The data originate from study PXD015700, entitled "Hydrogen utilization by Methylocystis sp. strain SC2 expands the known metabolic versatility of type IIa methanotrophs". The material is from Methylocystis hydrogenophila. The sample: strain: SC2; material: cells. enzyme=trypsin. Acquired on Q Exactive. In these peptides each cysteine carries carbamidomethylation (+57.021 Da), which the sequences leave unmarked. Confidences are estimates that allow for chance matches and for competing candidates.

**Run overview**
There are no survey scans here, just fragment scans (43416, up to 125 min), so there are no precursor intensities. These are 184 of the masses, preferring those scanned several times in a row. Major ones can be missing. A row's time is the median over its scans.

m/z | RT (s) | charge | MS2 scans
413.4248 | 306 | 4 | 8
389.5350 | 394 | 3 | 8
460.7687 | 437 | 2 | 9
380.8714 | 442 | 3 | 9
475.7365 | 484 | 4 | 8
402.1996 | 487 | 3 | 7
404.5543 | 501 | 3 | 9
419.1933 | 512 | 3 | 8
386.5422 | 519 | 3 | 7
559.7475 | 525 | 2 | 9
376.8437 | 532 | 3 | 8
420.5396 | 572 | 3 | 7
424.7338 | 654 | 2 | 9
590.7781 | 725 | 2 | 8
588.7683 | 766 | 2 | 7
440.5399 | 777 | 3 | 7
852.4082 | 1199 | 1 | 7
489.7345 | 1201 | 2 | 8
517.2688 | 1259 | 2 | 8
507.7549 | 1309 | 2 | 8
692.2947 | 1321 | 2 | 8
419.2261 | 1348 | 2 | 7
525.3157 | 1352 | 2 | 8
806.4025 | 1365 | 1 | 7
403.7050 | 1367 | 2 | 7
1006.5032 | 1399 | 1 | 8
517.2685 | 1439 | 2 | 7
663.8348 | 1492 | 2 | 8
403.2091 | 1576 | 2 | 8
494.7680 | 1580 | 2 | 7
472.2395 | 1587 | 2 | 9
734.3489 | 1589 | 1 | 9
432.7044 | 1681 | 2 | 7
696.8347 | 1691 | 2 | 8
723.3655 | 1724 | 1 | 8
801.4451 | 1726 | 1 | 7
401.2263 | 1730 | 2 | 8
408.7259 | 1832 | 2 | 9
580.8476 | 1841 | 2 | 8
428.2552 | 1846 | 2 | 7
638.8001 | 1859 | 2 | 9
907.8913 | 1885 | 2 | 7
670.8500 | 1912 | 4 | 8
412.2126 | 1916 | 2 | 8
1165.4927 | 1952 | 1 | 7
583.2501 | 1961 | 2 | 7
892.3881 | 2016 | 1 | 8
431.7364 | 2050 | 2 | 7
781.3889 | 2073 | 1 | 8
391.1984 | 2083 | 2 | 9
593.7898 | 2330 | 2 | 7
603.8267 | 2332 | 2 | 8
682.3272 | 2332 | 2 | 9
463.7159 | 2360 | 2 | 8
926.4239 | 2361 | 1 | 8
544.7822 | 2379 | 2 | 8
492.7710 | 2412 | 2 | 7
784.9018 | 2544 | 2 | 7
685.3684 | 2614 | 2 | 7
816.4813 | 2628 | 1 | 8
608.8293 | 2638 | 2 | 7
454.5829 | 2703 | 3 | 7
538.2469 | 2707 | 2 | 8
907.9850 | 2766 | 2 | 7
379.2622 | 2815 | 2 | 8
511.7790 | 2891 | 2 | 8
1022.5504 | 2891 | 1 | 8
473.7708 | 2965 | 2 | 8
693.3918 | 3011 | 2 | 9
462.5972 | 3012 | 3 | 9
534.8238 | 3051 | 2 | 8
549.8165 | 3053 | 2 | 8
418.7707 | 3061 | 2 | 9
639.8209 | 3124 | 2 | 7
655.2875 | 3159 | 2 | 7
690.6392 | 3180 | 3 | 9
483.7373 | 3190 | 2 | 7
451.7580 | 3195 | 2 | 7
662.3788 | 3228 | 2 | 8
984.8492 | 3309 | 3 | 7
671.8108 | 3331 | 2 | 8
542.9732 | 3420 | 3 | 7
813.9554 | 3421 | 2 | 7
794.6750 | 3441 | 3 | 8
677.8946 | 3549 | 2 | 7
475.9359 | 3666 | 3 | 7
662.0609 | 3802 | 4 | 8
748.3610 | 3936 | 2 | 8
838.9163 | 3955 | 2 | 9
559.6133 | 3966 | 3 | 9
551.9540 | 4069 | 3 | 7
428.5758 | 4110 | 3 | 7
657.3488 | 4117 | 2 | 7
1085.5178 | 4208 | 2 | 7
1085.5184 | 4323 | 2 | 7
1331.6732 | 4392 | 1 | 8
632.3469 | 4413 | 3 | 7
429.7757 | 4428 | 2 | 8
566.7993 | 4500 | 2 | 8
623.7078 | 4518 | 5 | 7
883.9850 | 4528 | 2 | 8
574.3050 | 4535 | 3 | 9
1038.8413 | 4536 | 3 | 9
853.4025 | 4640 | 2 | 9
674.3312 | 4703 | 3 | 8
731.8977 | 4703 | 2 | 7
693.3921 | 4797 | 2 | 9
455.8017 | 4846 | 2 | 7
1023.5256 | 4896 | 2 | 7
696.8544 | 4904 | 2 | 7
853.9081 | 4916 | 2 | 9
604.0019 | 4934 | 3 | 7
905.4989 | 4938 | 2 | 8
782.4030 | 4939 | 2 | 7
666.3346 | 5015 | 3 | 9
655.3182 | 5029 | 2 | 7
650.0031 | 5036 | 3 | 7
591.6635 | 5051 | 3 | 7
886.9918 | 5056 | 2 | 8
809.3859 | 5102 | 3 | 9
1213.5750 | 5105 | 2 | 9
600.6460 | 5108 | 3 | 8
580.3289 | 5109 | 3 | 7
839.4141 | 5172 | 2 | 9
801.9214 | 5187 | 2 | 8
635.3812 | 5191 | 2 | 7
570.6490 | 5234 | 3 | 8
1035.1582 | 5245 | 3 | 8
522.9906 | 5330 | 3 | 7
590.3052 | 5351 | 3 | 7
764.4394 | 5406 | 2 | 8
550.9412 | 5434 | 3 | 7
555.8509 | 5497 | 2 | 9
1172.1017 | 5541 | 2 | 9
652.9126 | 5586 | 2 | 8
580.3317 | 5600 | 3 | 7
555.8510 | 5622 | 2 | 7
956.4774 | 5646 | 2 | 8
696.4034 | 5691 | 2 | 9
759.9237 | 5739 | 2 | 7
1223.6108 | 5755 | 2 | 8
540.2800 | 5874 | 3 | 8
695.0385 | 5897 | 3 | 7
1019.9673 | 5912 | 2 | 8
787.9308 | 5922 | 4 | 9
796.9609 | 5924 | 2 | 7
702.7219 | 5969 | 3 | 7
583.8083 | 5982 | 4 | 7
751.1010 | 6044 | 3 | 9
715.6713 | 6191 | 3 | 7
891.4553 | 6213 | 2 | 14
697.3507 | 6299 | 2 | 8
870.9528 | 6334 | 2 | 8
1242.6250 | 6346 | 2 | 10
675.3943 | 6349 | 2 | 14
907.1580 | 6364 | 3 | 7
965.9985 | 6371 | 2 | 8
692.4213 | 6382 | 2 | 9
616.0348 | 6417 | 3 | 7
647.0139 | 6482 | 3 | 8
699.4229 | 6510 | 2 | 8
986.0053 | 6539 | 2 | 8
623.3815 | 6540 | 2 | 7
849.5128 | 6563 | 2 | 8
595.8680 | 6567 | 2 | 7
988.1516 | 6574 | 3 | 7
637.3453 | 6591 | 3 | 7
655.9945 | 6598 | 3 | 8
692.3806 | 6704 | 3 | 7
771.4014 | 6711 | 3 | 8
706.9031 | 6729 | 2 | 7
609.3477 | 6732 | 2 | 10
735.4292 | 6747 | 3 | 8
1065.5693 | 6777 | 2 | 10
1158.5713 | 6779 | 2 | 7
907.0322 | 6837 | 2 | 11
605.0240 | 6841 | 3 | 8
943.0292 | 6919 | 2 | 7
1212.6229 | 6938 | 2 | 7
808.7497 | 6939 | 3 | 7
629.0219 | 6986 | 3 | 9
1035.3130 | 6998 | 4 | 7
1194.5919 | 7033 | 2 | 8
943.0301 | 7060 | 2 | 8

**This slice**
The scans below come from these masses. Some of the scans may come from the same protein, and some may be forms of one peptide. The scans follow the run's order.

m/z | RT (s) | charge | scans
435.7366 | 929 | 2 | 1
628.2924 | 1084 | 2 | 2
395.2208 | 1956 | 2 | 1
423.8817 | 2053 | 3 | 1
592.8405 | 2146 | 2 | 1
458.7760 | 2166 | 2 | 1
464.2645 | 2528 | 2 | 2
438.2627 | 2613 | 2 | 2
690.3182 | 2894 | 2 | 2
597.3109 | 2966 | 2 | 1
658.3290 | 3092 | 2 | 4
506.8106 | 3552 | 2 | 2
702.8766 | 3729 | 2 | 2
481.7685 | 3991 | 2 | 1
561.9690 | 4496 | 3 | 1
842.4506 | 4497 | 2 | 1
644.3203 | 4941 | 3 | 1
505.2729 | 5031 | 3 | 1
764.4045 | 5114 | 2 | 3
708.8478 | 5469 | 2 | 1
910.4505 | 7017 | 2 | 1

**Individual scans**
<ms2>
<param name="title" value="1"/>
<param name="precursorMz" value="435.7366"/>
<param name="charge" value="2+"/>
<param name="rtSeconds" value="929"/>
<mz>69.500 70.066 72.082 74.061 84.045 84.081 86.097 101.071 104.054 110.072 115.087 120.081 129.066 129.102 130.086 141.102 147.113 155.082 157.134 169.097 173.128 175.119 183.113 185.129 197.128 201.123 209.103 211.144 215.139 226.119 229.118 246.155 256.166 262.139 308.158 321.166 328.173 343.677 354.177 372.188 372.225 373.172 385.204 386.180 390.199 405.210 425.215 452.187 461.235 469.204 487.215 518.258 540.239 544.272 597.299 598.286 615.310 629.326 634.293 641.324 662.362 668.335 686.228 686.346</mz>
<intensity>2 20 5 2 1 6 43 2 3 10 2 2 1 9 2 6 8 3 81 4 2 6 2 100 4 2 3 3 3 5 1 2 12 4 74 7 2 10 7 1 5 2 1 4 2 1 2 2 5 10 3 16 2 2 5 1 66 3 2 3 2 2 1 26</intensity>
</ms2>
Proposed sequence: ALAPGAQDK (99%)
Labelled peaks: 70.066 is imm P; 84.045 is imm Q-17; 84.081 is imm K-17; 86.097 is imm L/I; 101.071 is imm Q; 129.066 is internal GA; 129.102 is y1-18; 130.086 is y1-17; 141.102 is internal AP-28; 147.113 is y1; 155.082 is internal PG; 157.134 is a2; 169.097 is internal AP; 185.129 is b2; 226.119 is internal APG; 256.166 is b3; 262.139 is y2; 308.158 is y6^2+; 343.677 is y7^2+; 354.177 is internal PGAQ; 372.188 is y3-18; 373.172 is y3-17; 390.199 is y3; 461.235 is y4; 469.204 is internal PGAQD; 518.258 is y5; 597.299 is y6-18; 598.286 is y6-17; 615.310 is y6; 668.335 is y7-18; 686.346 is y7

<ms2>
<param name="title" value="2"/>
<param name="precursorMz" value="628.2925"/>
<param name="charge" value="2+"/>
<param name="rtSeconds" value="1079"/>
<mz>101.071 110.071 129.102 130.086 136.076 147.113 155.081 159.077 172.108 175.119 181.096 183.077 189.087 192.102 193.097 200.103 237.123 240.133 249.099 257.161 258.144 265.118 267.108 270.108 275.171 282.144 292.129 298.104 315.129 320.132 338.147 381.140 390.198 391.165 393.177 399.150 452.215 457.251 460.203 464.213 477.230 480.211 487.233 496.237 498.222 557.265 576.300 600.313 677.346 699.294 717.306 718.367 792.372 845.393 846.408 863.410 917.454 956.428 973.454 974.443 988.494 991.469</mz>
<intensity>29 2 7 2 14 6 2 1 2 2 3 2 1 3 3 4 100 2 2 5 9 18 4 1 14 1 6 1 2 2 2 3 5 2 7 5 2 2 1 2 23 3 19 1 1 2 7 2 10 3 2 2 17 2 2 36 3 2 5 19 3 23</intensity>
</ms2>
Proposed sequence: TYQADTVSDQK (99%)
Labelled peaks: 101.071 is imm Q; 129.102 is y1-18; 130.086 is y1-17; 136.076 is imm Y; 147.113 is y1; 172.108 is internal QA-28; 200.103 is internal QA; 237.123 is a2; 257.161 is y2-18; 258.144 is y2-17; 265.118 is b2; 275.171 is y2; 292.129 is internal YQ; 315.129 is internal QAD; 390.198 is y3; 393.177 is b3; 460.203 is y4-17; 464.213 is b4; 477.230 is y4; 487.233 is y9-18^2+; 496.237 is y9^2+; 576.300 is y5; 677.346 is y6; 792.372 is y7; 845.393 is y8-18; 863.410 is y8; 973.454 is y9-18; 974.443 is y9-17; 991.469 is y9

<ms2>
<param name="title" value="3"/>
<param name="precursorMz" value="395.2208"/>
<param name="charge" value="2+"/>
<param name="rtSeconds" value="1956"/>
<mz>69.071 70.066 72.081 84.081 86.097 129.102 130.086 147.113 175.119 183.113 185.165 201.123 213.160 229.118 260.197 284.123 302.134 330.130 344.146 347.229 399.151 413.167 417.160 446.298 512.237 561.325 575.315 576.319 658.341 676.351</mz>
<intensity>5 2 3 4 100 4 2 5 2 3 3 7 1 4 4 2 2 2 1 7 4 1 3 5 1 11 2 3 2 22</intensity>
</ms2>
Proposed sequence: IDDVSLK (99%)
Labelled peaks: 72.081 is imm V; 84.081 is imm K-17; 86.097 is imm L/I; 129.102 is y1-18; 130.086 is y1-17; 147.113 is y1; 201.123 is a2; 229.118 is b2; 260.197 is y2; 284.123 is internal DVS-18; 302.134 is internal DVS; 330.130 is internal DDV; 344.146 is b3; 347.229 is y3; 417.160 is internal DDVS; 446.298 is y4; 512.237 is b5-18; 561.325 is y5; 658.341 is y6-18; 676.351 is y6

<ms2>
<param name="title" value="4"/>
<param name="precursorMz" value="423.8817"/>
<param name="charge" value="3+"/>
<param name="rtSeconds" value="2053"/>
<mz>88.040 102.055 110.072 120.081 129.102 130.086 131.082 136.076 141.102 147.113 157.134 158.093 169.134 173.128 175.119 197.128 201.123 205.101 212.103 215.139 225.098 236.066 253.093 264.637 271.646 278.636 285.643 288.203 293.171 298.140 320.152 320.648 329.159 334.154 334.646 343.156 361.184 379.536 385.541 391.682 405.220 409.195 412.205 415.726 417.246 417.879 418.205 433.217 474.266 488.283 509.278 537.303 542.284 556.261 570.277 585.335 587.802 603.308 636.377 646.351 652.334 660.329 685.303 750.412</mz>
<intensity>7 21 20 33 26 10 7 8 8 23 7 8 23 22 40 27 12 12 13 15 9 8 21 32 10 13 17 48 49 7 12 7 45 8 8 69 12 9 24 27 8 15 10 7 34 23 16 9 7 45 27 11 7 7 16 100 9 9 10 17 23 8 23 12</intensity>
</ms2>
Proposed sequence: DHRFEPAELR (99%)
Labelled peaks: 88.040 is a1; 102.055 is imm E; 110.072 is imm H; 120.081 is imm F; 158.093 is y1-17; 175.119 is y1; 205.101 is b3^2+; 225.098 is a2; 253.093 is b2; 278.636 is b4^2+; 288.203 is y2; 293.171 is y5^2+; 298.140 is internal EPA; 334.154 is b5-18^2+; 334.646 is b5-17^2+; 343.156 is b5^2+; 385.541 is y9^3+; 391.682 is b6^2+; 409.195 is b3; 417.246 is y3; 417.879 is precursor-18^3+; 418.205 is precursor-17^3+; 433.217 is internal RFE; 488.283 is y4; 509.278 is y8^2+; 556.261 is b4; 570.277 is internal HRFE; 585.335 is y5; 685.303 is b5

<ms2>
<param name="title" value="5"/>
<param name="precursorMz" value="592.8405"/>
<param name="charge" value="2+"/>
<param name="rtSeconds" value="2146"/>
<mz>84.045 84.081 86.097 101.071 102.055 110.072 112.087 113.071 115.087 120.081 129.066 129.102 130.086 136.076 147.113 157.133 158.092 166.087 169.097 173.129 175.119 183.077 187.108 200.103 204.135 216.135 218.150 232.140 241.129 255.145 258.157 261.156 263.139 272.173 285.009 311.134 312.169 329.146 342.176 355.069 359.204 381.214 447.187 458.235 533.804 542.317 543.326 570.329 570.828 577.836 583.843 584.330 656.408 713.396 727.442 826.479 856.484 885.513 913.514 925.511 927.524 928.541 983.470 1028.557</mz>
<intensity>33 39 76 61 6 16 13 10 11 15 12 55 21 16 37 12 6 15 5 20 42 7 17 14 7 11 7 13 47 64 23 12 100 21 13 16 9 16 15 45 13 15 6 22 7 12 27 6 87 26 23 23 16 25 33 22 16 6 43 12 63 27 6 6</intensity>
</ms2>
Proposed sequence: TRAEALALSPR (99%)
Labelled peaks: 84.045 is imm E-18; 86.097 is imm L/I; 102.055 is imm E; 112.087 is imm R-17; 158.092 is y1-17; 175.119 is y1; 241.129 is b2-17; 255.145 is y2-17; 258.157 is b2; 272.173 is y2; 312.169 is b3-17; 342.176 is y3-17; 359.204 is y3; 458.235 is b4; 533.804 is y10-17^2+; 542.317 is y10^2+; 543.326 is y5; 583.843 is precursor-18^2+; 584.330 is precursor-17^2+; 656.408 is y6; 713.396 is b7; 727.442 is y7; 826.479 is b8; 856.484 is y8; 885.513 is a9; 913.514 is b9; 927.524 is y9

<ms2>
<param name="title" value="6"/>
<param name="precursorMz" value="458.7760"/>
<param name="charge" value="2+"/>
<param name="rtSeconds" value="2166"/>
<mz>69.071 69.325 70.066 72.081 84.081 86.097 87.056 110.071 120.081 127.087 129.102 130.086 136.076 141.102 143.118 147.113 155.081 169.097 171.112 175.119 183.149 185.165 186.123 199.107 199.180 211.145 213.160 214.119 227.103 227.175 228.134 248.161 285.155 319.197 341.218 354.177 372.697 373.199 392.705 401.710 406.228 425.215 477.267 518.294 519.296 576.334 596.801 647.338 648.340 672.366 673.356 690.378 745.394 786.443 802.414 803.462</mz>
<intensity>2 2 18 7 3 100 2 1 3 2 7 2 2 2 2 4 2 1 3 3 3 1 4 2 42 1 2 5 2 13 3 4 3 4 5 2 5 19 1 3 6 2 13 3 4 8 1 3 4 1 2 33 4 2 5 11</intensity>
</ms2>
Proposed sequence: ILNVASATK (99%)
Labelled peaks: 72.081 is imm V; 84.081 is imm K-17; 86.097 is imm L/I; 87.056 is imm N; 129.102 is y1-18; 130.086 is y1-17; 143.118 is internal VA-28; 147.113 is y1; 171.112 is internal VA; 186.123 is internal NV-28; 199.180 is a2; 214.119 is internal NV; 227.175 is b2; 228.134 is internal LN; 248.161 is y2; 285.155 is internal NVA; 319.197 is y3; 341.218 is b3; 406.228 is y4; 477.267 is y5; 576.334 is y6; 672.366 is y7-18; 673.356 is y7-17; 690.378 is y7; 786.443 is y8-17; 803.462 is y8

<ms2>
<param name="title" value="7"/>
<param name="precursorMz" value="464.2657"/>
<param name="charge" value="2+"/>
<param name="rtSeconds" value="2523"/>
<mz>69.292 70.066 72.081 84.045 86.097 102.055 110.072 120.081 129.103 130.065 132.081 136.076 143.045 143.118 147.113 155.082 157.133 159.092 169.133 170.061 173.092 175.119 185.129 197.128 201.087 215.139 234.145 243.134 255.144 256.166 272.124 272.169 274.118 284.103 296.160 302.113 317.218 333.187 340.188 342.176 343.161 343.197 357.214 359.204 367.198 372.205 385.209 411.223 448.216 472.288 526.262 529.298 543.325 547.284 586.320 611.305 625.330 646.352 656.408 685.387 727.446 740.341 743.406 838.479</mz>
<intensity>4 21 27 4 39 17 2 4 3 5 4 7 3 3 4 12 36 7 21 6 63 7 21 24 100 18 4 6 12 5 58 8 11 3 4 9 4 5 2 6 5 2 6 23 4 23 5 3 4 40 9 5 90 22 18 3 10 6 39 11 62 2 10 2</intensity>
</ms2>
Relative to scan 5, this peptide measures about 257.15 Da lighter. The peaks in common include that scan's y1, y2, y3, y5, y6 and y7. Shifted by that mass: scan 5's b4 to 201.087 (b2 here).
Proposed sequence: AEALALSPR (99%)
Labelled peaks: 70.066 is imm P; 84.045 is imm E-18; 86.097 is imm L/I; 102.055 is imm E; 157.133 is internal AL-28; 173.092 is a2; 175.119 is y1; 185.129 is internal AL; 201.087 is b2; 255.144 is y2-17; 256.166 is internal ALA; 272.124 is b3; 272.169 is y2; 342.176 is y3-17; 357.214 is a4; 359.204 is y3; 367.198 is b4-18; 385.209 is b4; 472.288 is y4; 543.325 is y5; 656.408 is y6; 727.446 is y7; 838.479 is y8-18

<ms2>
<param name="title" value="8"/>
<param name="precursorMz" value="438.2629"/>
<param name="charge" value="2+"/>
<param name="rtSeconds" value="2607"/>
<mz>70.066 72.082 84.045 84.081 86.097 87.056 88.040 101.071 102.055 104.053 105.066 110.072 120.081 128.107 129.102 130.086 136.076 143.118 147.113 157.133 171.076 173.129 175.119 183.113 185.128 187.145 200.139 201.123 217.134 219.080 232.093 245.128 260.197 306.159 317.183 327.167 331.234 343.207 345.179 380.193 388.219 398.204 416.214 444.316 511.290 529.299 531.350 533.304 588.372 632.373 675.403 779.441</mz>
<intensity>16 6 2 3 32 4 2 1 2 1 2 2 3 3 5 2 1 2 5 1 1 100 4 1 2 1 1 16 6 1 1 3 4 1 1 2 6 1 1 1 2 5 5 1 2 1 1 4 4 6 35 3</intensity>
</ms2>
Proposed sequence: SISGSIALK (99%)
Labelled peaks: 84.081 is imm K-17; 86.097 is imm L/I; 129.102 is y1-18; 130.086 is y1-17; 147.113 is y1; 157.133 is internal IA-28; 173.129 is a2; 183.113 is b2-18; 185.128 is internal IA; 201.123 is b2; 232.093 is internal SGS; 260.197 is y2; 317.183 is a4; 327.167 is b4-18; 331.234 is y3; 345.179 is b4; 444.316 is y4; 531.350 is y5; 588.372 is y6; 675.403 is y7

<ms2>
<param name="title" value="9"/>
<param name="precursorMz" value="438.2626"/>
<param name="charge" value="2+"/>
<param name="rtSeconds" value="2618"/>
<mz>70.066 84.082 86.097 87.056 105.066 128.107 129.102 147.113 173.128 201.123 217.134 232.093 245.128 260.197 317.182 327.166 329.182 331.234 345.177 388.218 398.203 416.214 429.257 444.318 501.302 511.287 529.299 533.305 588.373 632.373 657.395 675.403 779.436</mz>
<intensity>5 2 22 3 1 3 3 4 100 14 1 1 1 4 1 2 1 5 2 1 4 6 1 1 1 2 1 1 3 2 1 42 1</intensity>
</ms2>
The same precursor as scan 8 and at about the same time. Recurring here: that scan's b2, b4, y1, y2, y3, y4, y6 and y7.
Proposed sequence: SISGSIALK (99%)
Labelled peaks: 84.082 is imm K-17; 86.097 is imm L/I; 129.102 is y1-18; 147.113 is y1; 173.128 is a2; 201.123 is b2; 232.093 is internal SGS; 260.197 is y2; 317.182 is a4; 327.166 is b4-18; 329.182 is internal GSIA; 331.234 is y3; 345.177 is b4; 429.257 is precursor-18^2+; 444.318 is y4; 588.373 is y6; 657.395 is y7-18; 675.403 is y7

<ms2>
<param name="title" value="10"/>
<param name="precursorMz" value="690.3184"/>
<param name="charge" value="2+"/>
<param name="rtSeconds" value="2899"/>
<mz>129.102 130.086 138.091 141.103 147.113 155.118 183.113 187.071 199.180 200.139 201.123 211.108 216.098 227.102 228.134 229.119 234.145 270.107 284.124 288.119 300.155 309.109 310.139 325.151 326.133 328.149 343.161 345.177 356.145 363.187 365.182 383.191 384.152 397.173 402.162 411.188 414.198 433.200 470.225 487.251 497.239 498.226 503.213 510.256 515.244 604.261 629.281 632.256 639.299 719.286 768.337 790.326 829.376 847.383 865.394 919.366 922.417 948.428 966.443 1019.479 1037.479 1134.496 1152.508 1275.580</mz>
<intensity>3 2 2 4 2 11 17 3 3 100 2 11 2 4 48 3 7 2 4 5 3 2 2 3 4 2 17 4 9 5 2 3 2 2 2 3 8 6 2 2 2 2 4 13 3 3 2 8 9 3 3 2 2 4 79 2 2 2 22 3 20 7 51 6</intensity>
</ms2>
Proposed sequence: NLDATPEEFESK (99%)
Labelled peaks: 129.102 is y1-18; 130.086 is y1-17; 147.113 is y1; 187.071 is internal DA; 200.139 is a2; 201.123 is internal LD-28; 211.108 is b2-17; 227.102 is internal PE; 228.134 is b2; 229.119 is internal LD; 234.145 is y2; 270.107 is internal DAT-18; 288.119 is internal DAT; 300.155 is internal LDA; 310.139 is internal TPE-18; 325.151 is b3-18; 326.133 is b3-17; 328.149 is internal TPE; 343.161 is b3; 345.177 is y3-18; 356.145 is internal PEE; 363.187 is y3; 397.173 is b4-17; 414.198 is b4; 433.200 is y7^2+; 487.251 is a5; 497.239 is b5-18; 503.213 is internal PEEF; 510.256 is y4; 515.244 is b5; 632.256 is internal PEEFE; 639.299 is y5; 719.286 is internal PEEFES; 768.337 is y6; 847.383 is y7-18; 865.394 is y7; 948.428 is y8-18; 966.443 is y8; 1037.479 is y9; 1134.496 is y10-18; 1152.508 is y10

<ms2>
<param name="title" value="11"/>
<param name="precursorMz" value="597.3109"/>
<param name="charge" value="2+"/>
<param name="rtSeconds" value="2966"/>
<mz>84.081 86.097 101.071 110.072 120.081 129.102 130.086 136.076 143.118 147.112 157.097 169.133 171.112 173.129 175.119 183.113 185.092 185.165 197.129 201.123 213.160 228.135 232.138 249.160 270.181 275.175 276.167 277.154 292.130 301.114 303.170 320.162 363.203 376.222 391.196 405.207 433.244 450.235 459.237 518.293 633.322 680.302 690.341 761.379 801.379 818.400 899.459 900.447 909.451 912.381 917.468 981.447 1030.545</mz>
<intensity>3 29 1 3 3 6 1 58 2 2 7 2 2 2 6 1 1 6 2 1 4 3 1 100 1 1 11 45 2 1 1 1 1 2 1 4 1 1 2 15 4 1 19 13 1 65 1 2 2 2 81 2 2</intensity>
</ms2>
Proposed sequence: YIVGAGDIETR (99%)
Labelled peaks: 86.097 is imm L/I; 129.102 is internal VG-28; 136.076 is imm Y; 157.097 is internal VG; 175.119 is y1; 185.165 is internal IV-28; 213.160 is internal IV; 228.135 is internal VGA; 249.160 is a2; 270.181 is internal IVG; 276.167 is y2; 277.154 is b2; 301.114 is internal GAGD; 376.222 is b3; 405.207 is y3; 433.244 is b4; 450.235 is y9-18^2+; 459.237 is y9^2+; 518.293 is y4; 633.322 is y5; 690.341 is y6; 761.379 is y7; 801.379 is y8-17; 818.400 is y8; 899.459 is y9-18; 900.447 is b9-18; 917.468 is y9; 1030.545 is y10

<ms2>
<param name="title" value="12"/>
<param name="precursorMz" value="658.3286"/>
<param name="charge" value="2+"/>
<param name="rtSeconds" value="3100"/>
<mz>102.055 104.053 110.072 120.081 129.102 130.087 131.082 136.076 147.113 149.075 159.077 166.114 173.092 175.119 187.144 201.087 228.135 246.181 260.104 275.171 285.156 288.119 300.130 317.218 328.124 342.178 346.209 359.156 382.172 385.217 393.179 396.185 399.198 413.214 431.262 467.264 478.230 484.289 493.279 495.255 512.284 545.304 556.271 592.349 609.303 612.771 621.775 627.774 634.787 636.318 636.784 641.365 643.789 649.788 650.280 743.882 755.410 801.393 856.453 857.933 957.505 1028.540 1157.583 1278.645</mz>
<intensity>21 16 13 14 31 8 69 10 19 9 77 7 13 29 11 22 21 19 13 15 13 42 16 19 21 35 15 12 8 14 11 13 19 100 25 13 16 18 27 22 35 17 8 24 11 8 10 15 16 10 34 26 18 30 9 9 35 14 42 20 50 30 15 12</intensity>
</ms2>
Proposed sequence: SAEATTYVFAGAK (99%)
Labelled peaks: 102.055 is imm E; 120.081 is imm F; 129.102 is y1-18; 130.087 is y1-17; 131.082 is a2; 136.076 is imm Y; 147.113 is y1; 159.077 is b2; 275.171 is y3; 288.119 is b3; 346.209 is y4; 359.156 is b4; 493.279 is y5; 592.349 is y6; 755.410 is y7; 856.453 is y8; 957.505 is y9; 1028.540 is y10; 1157.583 is y11

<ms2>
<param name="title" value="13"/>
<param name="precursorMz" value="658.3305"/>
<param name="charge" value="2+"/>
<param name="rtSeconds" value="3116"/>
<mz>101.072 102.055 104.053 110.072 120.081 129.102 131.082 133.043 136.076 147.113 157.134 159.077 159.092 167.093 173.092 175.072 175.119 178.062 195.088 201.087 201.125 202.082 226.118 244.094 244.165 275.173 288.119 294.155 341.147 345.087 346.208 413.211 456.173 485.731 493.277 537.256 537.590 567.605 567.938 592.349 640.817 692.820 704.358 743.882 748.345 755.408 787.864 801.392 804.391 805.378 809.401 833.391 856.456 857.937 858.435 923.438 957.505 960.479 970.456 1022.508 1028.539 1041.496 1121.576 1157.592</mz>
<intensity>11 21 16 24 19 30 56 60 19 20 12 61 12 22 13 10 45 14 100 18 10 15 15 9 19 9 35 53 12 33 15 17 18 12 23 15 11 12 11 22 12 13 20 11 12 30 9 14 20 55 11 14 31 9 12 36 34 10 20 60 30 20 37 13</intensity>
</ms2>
The same precursor as scan 12 and at about the same time. Recurring here: scan 12's y4, y5, y6, y7, y8, y9, y10 and y11.
Proposed sequence: SAEATTYVFAGAK (99%)
Labelled peaks: 102.055 is imm E; 120.081 is imm F; 129.102 is y1-18; 131.082 is a2; 136.076 is imm Y; 147.113 is y1; 159.077 is b2; 201.125 is y2-17; 275.173 is y3; 288.119 is b3; 341.147 is b4-18; 346.208 is y4; 493.277 is y5; 592.349 is y6; 755.408 is y7; 805.378 is b8-18; 856.456 is y8; 957.505 is y9; 970.456 is b9; 1028.539 is y10; 1041.496 is b10; 1157.592 is y11

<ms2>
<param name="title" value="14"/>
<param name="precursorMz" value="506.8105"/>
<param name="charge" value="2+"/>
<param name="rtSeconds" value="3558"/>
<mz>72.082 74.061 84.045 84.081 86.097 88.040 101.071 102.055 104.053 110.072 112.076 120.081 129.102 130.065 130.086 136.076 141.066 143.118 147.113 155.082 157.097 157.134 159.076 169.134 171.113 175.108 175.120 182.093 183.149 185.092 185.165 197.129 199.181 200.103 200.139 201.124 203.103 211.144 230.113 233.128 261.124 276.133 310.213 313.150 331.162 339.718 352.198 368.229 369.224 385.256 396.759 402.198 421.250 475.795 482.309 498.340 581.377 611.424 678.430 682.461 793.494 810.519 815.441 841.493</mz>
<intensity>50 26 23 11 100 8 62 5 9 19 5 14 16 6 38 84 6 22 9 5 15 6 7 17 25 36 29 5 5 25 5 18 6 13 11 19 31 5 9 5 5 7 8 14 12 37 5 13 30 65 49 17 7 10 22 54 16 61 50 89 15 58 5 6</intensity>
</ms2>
Proposed sequence: TTQAILPLR (99%)
Labelled peaks: 74.061 is a1; 84.045 is imm Q-17; 86.097 is imm L/I; 101.071 is imm Q; 175.108 is a2; 175.120 is y1; 183.149 is internal LP-28; 185.092 is b2-18; 200.103 is internal QA; 203.103 is b2; 211.144 is internal LP; 230.113 is internal TQ; 313.150 is b3-18; 331.162 is b3; 368.229 is y3-17; 385.256 is y3; 402.198 is b4; 498.340 is y4; 611.424 is y5; 682.461 is y6; 793.494 is y7-17; 810.519 is y7

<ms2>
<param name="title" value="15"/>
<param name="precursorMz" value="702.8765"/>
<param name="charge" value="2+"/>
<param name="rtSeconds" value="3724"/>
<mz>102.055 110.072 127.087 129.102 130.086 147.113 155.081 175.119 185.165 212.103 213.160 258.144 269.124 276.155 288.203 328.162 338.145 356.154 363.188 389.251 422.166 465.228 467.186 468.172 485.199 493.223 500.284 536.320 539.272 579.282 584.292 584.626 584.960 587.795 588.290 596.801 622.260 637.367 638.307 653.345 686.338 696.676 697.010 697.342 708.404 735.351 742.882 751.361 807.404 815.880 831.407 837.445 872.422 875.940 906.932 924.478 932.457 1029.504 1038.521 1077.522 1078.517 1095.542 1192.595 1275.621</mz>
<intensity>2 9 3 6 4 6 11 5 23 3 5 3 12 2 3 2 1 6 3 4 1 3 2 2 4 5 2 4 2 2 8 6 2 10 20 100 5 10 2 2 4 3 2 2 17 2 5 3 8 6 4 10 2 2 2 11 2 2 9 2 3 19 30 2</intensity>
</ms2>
Proposed sequence: VIPGNSEATFTLR (99%)
Labelled peaks: 102.055 is imm E; 127.087 is internal PG-28; 155.081 is internal PG; 175.119 is y1; 185.165 is a2; 213.160 is b2; 269.124 is internal PGN; 288.203 is y2; 356.154 is internal PGNS; 389.251 is y3; 485.199 is internal PGNSE; 536.320 is y4; 539.272 is y10-18^2+; 587.795 is y11-18^2+; 588.290 is y11-17^2+; 596.801 is y11^2+; 637.367 is y5; 653.345 is y12^2+; 708.404 is y6; 751.361 is b8-17; 837.445 is y7; 924.478 is y8; 1038.521 is y9; 1078.517 is y10-17; 1095.542 is y10; 1192.595 is y11

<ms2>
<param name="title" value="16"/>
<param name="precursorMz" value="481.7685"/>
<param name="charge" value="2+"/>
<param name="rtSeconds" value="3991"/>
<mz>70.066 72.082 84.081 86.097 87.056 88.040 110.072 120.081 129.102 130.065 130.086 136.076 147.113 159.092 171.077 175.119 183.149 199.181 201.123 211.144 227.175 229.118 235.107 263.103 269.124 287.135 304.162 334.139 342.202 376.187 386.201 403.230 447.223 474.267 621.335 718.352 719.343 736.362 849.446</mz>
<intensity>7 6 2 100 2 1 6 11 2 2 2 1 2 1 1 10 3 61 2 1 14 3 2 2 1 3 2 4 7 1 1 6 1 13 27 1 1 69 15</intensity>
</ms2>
Proposed sequence: LLDFAVER (99%)
Labelled peaks: 72.082 is imm V; 86.097 is imm L/I; 88.040 is imm D; 120.081 is imm F; 175.119 is y1; 199.181 is a2; 201.123 is internal LD-28; 227.175 is b2; 229.118 is internal LD; 235.107 is internal DF-28; 263.103 is internal DF; 287.135 is y2-17; 304.162 is y2; 334.139 is internal DFA; 342.202 is b3; 376.187 is internal LDF; 386.201 is y3-17; 403.230 is y3; 447.223 is internal LDFA; 474.267 is y4; 621.335 is y5; 718.352 is y6-18; 736.362 is y6; 849.446 is y7

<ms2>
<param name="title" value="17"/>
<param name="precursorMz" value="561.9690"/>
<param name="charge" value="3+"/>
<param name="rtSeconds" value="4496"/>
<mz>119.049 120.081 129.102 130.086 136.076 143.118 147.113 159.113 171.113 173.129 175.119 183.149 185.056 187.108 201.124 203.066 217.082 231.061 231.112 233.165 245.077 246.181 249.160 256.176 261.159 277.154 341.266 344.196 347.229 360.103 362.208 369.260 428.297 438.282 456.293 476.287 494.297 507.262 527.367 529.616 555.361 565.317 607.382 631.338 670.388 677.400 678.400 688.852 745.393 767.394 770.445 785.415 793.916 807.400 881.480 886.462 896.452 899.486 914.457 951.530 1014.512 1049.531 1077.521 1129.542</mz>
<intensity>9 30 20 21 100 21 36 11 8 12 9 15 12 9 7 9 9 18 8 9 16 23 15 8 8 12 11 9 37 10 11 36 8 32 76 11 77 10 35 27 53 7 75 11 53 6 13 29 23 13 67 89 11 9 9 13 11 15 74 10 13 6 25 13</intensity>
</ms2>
Proposed sequence: RVISVDDEYLFTVK (99%)
Labelled peaks: 120.081 is b2-17^2+; 129.102 is y1-18; 130.086 is y1-17; 136.076 is imm Y; 147.113 is y1; 159.113 is internal SV-28; 173.129 is internal IS-28; 187.108 is internal SV; 201.124 is internal IS; 203.066 is internal DD-28; 217.082 is internal DE-28; 231.061 is internal DD; 233.165 is internal LF-28; 245.077 is internal DE; 246.181 is y2; 249.160 is internal YL-28; 256.176 is b2; 261.159 is internal LF; 277.154 is internal YL; 341.266 is a3; 344.196 is internal LFT-18; 347.229 is y3; 360.103 is internal DDE; 362.208 is internal LFT; 369.260 is b3; 428.297 is a4; 438.282 is b4-18; 456.293 is b4; 476.287 is y4-18; 494.297 is y4; 527.367 is a5; 555.361 is b5; 607.382 is y5; 670.388 is b6; 770.445 is y6; 785.415 is b7; 881.480 is y7-18; 886.462 is a8; 896.452 is b8-18; 899.486 is y7; 914.457 is b8; 1014.512 is y8; 1049.531 is a9; 1077.521 is b9; 1129.542 is y9

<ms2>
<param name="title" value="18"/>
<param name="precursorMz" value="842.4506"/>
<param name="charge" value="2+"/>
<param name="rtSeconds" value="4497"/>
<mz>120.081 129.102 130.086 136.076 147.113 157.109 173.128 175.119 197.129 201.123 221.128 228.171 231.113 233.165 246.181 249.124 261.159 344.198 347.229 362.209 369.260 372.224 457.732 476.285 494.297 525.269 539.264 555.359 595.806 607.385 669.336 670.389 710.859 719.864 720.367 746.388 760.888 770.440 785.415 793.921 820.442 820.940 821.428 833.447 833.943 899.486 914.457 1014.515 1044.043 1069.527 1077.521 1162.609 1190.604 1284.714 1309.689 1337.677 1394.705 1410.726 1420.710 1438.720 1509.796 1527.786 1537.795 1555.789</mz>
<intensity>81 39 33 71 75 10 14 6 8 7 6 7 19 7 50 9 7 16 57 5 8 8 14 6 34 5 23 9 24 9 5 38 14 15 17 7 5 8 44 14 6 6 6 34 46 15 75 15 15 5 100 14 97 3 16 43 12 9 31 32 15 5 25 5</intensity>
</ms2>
Same neutral mass as scan 17, at another charge and at about the same time. Recurring here: that scan's y1, y2, y3, y4, y5, y6, y7 and y8.
Proposed sequence: RVISVDDEYLFTVK (99%)
Labelled peaks: 120.081 is imm F; 129.102 is y1-18; 130.086 is y1-17; 136.076 is imm Y; 147.113 is y1; 173.128 is internal IS-28; 201.123 is internal IS; 221.128 is internal FT-28; 228.171 is y2-18; 231.113 is internal FT-18; 233.165 is internal LF-28; 246.181 is y2; 249.124 is internal FT; 261.159 is internal LF; 344.198 is internal LFT-18; 347.229 is y3; 362.209 is internal LFT; 369.260 is b3; 457.732 is b8^2+; 476.285 is y4-18; 494.297 is y4; 525.269 is internal YLFT; 539.264 is b9^2+; 555.359 is b5; 595.806 is b10^2+; 607.385 is y5; 669.336 is b11^2+; 670.389 is b6; 710.859 is b12-18^2+; 719.864 is b12^2+; 720.367 is b12^2+ isotope; 760.888 is b13-17^2+; 770.440 is y6; 785.415 is b7; 833.447 is precursor-18^2+; 833.943 is precursor-17^2+; 899.486 is y7; 914.457 is b8; 1014.515 is y8; 1077.521 is b9; 1162.609 is a10; 1190.604 is b10; 1337.677 is b11; 1410.726 is y12-18; 1420.710 is b12-18; 1438.720 is b12; 1509.796 is a13; 1527.786 is y13; 1537.795 is b13

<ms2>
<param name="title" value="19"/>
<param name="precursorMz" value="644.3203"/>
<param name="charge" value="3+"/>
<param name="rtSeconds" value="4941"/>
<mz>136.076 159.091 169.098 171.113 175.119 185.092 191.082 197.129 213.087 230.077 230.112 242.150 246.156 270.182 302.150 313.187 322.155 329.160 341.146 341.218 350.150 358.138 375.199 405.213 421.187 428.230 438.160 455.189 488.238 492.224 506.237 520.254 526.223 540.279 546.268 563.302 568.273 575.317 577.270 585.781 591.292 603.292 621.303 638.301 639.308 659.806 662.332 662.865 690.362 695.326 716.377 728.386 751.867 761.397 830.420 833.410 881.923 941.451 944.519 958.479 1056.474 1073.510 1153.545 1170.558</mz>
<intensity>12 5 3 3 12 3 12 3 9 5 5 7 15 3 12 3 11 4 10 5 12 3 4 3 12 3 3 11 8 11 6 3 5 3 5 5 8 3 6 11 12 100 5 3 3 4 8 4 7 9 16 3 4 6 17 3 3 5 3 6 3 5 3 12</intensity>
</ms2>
Proposed sequence: YWAAVVAPDQNLPMEAR (99%)
Labelled peaks: 136.076 is imm Y; 159.091 is imm W; 169.098 is internal AP; 171.113 is internal AV; 175.119 is y1; 185.092 is internal PD-28; 213.087 is internal PD; 242.150 is internal AAV; 246.156 is y2; 270.182 is internal AVV; 302.150 is y5^2+; 322.155 is a2; 329.160 is internal WAA; 341.146 is internal PDQ; 341.218 is internal AAVV; 350.150 is b2; 358.138 is internal DQN; 375.199 is y3; 421.187 is b3; 428.230 is internal WAAV; 455.189 is internal PDQN; 492.224 is b4; 506.237 is y4; 563.302 is a5; 568.273 is internal PDQNL; 577.270 is y10-17^2+; 585.781 is y10^2+; 591.292 is b5; 603.292 is y5; 621.303 is y11^2+; 690.362 is b6; 716.377 is y6; 761.397 is b7; 830.420 is y7; 941.451 is y8-17; 958.479 is y8; 1056.474 is y9-17; 1073.510 is y9; 1170.558 is y10

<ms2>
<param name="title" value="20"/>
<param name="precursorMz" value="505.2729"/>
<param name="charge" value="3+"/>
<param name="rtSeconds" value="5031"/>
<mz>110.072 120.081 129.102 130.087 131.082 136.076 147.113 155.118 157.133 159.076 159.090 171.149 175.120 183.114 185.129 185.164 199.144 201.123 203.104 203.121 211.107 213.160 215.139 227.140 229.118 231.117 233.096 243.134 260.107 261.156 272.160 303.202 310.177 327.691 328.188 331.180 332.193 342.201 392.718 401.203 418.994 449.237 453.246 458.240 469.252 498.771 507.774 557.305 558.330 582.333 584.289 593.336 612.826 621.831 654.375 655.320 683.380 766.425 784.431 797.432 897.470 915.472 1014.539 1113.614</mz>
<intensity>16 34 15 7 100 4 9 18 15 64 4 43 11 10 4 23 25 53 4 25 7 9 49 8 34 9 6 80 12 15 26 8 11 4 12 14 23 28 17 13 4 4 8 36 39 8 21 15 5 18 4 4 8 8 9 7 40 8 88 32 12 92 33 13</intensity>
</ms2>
Proposed sequence: SALEVVMTTLHAGGK (99%)
Labelled peaks: 110.072 is imm H; 129.102 is y1-18; 130.087 is y1-17; 131.082 is y3^2+; 147.113 is y1; 157.133 is internal AL-28; 159.076 is b2; 171.149 is internal VV-28; 185.129 is internal AL; 199.144 is internal VV; 201.123 is internal EV-28; 203.104 is internal TT; 203.121 is internal VM-28; 211.107 is internal EV-18; 215.139 is internal TL; 229.118 is internal EV; 231.117 is internal VM; 233.096 is internal MT; 243.134 is internal LE; 261.156 is y3; 272.160 is b3; 310.177 is internal EVV-18; 328.188 is internal EVV; 332.193 is y4; 342.201 is internal LEV; 392.718 is y8^2+; 401.203 is b4; 449.237 is y9-18^2+; 453.246 is internal TTLH; 458.240 is y9^2+; 469.252 is y5; 498.771 is y10-18^2+; 507.774 is y10^2+; 557.305 is y11^2+; 582.333 is y6; 612.826 is y12-18^2+; 621.831 is y12^2+; 683.380 is y7; 766.425 is y8-18; 784.431 is y8; 897.470 is y9-18; 915.472 is y9; 1014.539 is y10; 1113.614 is y11

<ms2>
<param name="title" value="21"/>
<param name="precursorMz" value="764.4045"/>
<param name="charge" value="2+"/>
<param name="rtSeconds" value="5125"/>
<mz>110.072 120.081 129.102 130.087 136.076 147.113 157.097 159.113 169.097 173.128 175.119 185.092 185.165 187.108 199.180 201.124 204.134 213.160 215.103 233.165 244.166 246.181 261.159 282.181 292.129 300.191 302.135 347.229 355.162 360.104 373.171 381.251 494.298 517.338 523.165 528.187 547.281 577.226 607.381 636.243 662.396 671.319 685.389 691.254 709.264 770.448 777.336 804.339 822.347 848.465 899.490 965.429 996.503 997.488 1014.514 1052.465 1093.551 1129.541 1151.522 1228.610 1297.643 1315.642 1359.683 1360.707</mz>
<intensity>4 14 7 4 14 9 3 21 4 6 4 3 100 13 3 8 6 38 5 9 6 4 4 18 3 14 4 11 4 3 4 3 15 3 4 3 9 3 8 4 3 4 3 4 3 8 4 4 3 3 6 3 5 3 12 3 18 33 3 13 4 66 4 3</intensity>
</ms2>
Relative to scan 17, the neutral mass is about 156.09 Da lighter. Recurring here: scan 17's y2, y3, y4, y5, y6, y7, y8 and y9.
Proposed sequence: VISVDDEYLFTVK (90%)
Labelled peaks: 120.081 is imm F; 129.102 is y1-18; 130.087 is y1-17; 136.076 is imm Y; 147.113 is y1; 159.113 is internal SV-28; 169.097 is internal SV-18; 173.128 is internal IS-28; 185.165 is a2; 187.108 is internal SV; 201.124 is internal IS; 213.160 is b2; 215.103 is internal VD; 233.165 is internal LF-28; 246.181 is y2; 261.159 is internal LF; 282.181 is b3-18; 300.191 is b3; 302.135 is internal SVD; 347.229 is y3; 360.104 is internal DDE; 381.251 is b4-18; 494.298 is y4; 523.165 is internal DDEY; 607.381 is y5; 770.448 is y6; 899.490 is y7; 996.503 is y8-18; 997.488 is y8-17; 1014.514 is y8; 1129.541 is y9; 1228.610 is y10; 1315.642 is y11

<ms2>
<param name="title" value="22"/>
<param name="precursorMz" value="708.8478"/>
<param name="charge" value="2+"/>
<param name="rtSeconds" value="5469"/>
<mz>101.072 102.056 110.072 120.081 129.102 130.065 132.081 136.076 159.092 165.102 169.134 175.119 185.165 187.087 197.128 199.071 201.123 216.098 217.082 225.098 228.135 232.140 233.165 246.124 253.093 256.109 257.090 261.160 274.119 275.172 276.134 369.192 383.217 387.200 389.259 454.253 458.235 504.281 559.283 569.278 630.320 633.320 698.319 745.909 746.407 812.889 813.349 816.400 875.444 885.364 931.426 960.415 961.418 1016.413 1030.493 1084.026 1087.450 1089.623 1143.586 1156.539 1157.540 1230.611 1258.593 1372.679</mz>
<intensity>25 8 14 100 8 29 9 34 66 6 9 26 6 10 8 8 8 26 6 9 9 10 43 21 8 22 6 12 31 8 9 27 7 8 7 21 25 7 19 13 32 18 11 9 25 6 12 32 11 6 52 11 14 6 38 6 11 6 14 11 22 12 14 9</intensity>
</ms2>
Proposed sequence: WSLVDWATPEGR (99%)
Labelled peaks: 102.056 is imm E; 159.092 is imm W; 175.119 is y1; 232.140 is y2; 246.124 is a2; 256.109 is b2-18; 274.119 is b2; 369.192 is b3-18; 387.200 is b3; 458.235 is y4; 559.283 is y5; 630.320 is y6; 816.400 is y7; 931.426 is y8; 1030.493 is y9; 1143.586 is y10; 1230.611 is y11
Probably co-isolated: GAIEDHFDMAYELEDTLR (3+, m/z 708.99): 633.320 is y5; 746.407 is y6; 875.444 is y7; 1016.413 is b9; 1087.450 is b10

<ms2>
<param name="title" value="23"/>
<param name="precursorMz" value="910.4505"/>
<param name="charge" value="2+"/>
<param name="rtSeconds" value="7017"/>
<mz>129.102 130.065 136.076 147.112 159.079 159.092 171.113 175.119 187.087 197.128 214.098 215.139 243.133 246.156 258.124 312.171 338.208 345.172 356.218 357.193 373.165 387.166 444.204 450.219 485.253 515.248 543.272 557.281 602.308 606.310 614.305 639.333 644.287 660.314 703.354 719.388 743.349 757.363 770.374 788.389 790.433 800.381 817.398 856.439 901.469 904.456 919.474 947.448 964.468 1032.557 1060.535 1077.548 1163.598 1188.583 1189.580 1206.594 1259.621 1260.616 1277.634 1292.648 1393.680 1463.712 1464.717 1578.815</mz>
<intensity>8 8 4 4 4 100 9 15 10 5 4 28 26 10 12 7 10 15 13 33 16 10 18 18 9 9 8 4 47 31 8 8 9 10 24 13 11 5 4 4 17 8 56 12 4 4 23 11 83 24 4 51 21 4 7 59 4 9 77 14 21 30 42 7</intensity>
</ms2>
Proposed sequence: VAWWAELFNTPCVAR (99%)
Labelled peaks: 159.092 is imm W; 171.113 is b2; 175.119 is y1; 246.156 is y2; 258.124 is internal AW; 345.172 is internal WW-28; 357.193 is b3; 373.165 is internal WW; 387.166 is internal WAE; 444.204 is internal AWW; 543.272 is b4; 602.308 is y5; 614.305 is b5; 703.354 is y6; 743.349 is b6; 800.381 is y7-17; 817.398 is y7; 856.439 is b7; 947.448 is y8-17; 964.468 is y8; 1060.535 is y9-17; 1077.548 is y9; 1188.583 is y10-18; 1206.594 is y10; 1259.621 is y11-18; 1260.616 is y11-17; 1277.634 is y11; 1463.712 is y12
Probably co-isolated: EILATEMLEALGVDTSK (2+, m/z 910.47): 147.112 is y1; 243.133 is b2; 356.218 is b3; 450.219 is y4; 606.310 is y6; 788.389 is b7; 790.433 is y8; 901.469 is b8; 919.474 is y9; 1032.557 is y10; 1163.598 is y11; 1292.648 is y12; 1393.680 is y13; 1464.717 is y14

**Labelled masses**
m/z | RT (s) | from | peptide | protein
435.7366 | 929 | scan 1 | ALAPGAQDK | Thiamine phosphate synthase (A0A3G8M6Y5)
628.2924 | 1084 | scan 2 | TYQADTVSDQK | yidC
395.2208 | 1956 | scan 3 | IDDVSLK | yidC
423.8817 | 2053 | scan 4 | DHRFEPAELR | Cupredoxin domain-containing protein (A0ABX6EHH9)
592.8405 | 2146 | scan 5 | TRAEALALSPR | yidC
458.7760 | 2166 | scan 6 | ILNVASATK | parE
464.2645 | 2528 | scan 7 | AEALALSPR | yidC
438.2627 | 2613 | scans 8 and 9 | SISGSIALK | yidC
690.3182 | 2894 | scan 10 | NLDATPEEFESK | Cupredoxin domain-containing protein (A0ABX6EHH9)
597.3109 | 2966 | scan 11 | YIVGAGDIETR | Thiamine phosphate synthase (A0A3G8M6Y5)
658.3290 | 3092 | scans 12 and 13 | SAEATTYVFAGAK | yidC
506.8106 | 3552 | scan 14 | TTQAILPLR | parE
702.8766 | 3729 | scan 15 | VIPGNSEATFTLR | Cupredoxin domain-containing protein (A0ABX6EHH9)
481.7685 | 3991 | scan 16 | LLDFAVER | parE
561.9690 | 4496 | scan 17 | RVISVDDEYLFTVK | yidC
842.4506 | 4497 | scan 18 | RVISVDDEYLFTVK | yidC
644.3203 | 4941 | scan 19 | YWAAVVAPDQNLPMEAR | yidC
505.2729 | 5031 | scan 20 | SALEVVMTTLHAGGK | parE
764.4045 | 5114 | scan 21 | VISVDDEYLFTVK | yidC
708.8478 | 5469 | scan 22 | WSLVDWATPEGR | NUDIX domain-containing protein (A0A3G8M9R8)
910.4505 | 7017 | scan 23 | VAWWAELFNTPCVAR | Thiamine phosphate synthase (A0A3G8M6Y5)

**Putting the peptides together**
- Scans 1, 11 and 23: 3 peptides of Thiamine phosphate synthase (EHO51_14020, A0A3G8M6Y5, Methylocystis rosea). These scans cover residues 55-63, 104-114 and 142-156 of its 203 residues.
- Scans 2, 3, 5, 7, 8, 9, 12, 13, 17, 18, 19 and 21: 9 peptides of Membrane protein insertase YidC (yidC, A0ABX6EF81, Methylocystis rosea). These scans cover residues 69-79, 86-94, 98-104, 180-193, 269-285, 295-305 and 312-324 of its 593 residues.
- Scans 4, 10 and 15: 3 peptides of Cupredoxin domain-containing protein (F7D13_08635, A0ABX6EHH9, Methylocystis rosea). These scans cover residues 36-45, 58-69 and 76-88 of its 113 residues.
- Scans 6, 14, 16 and 20: 4 peptides of DNA topoisomerase 4 subunit B (parE, A0ABX6EEW4, Methylocystis rosea). These scans cover residues 113-127, 405-412, 472-480 and 483-491 of its 671 residues.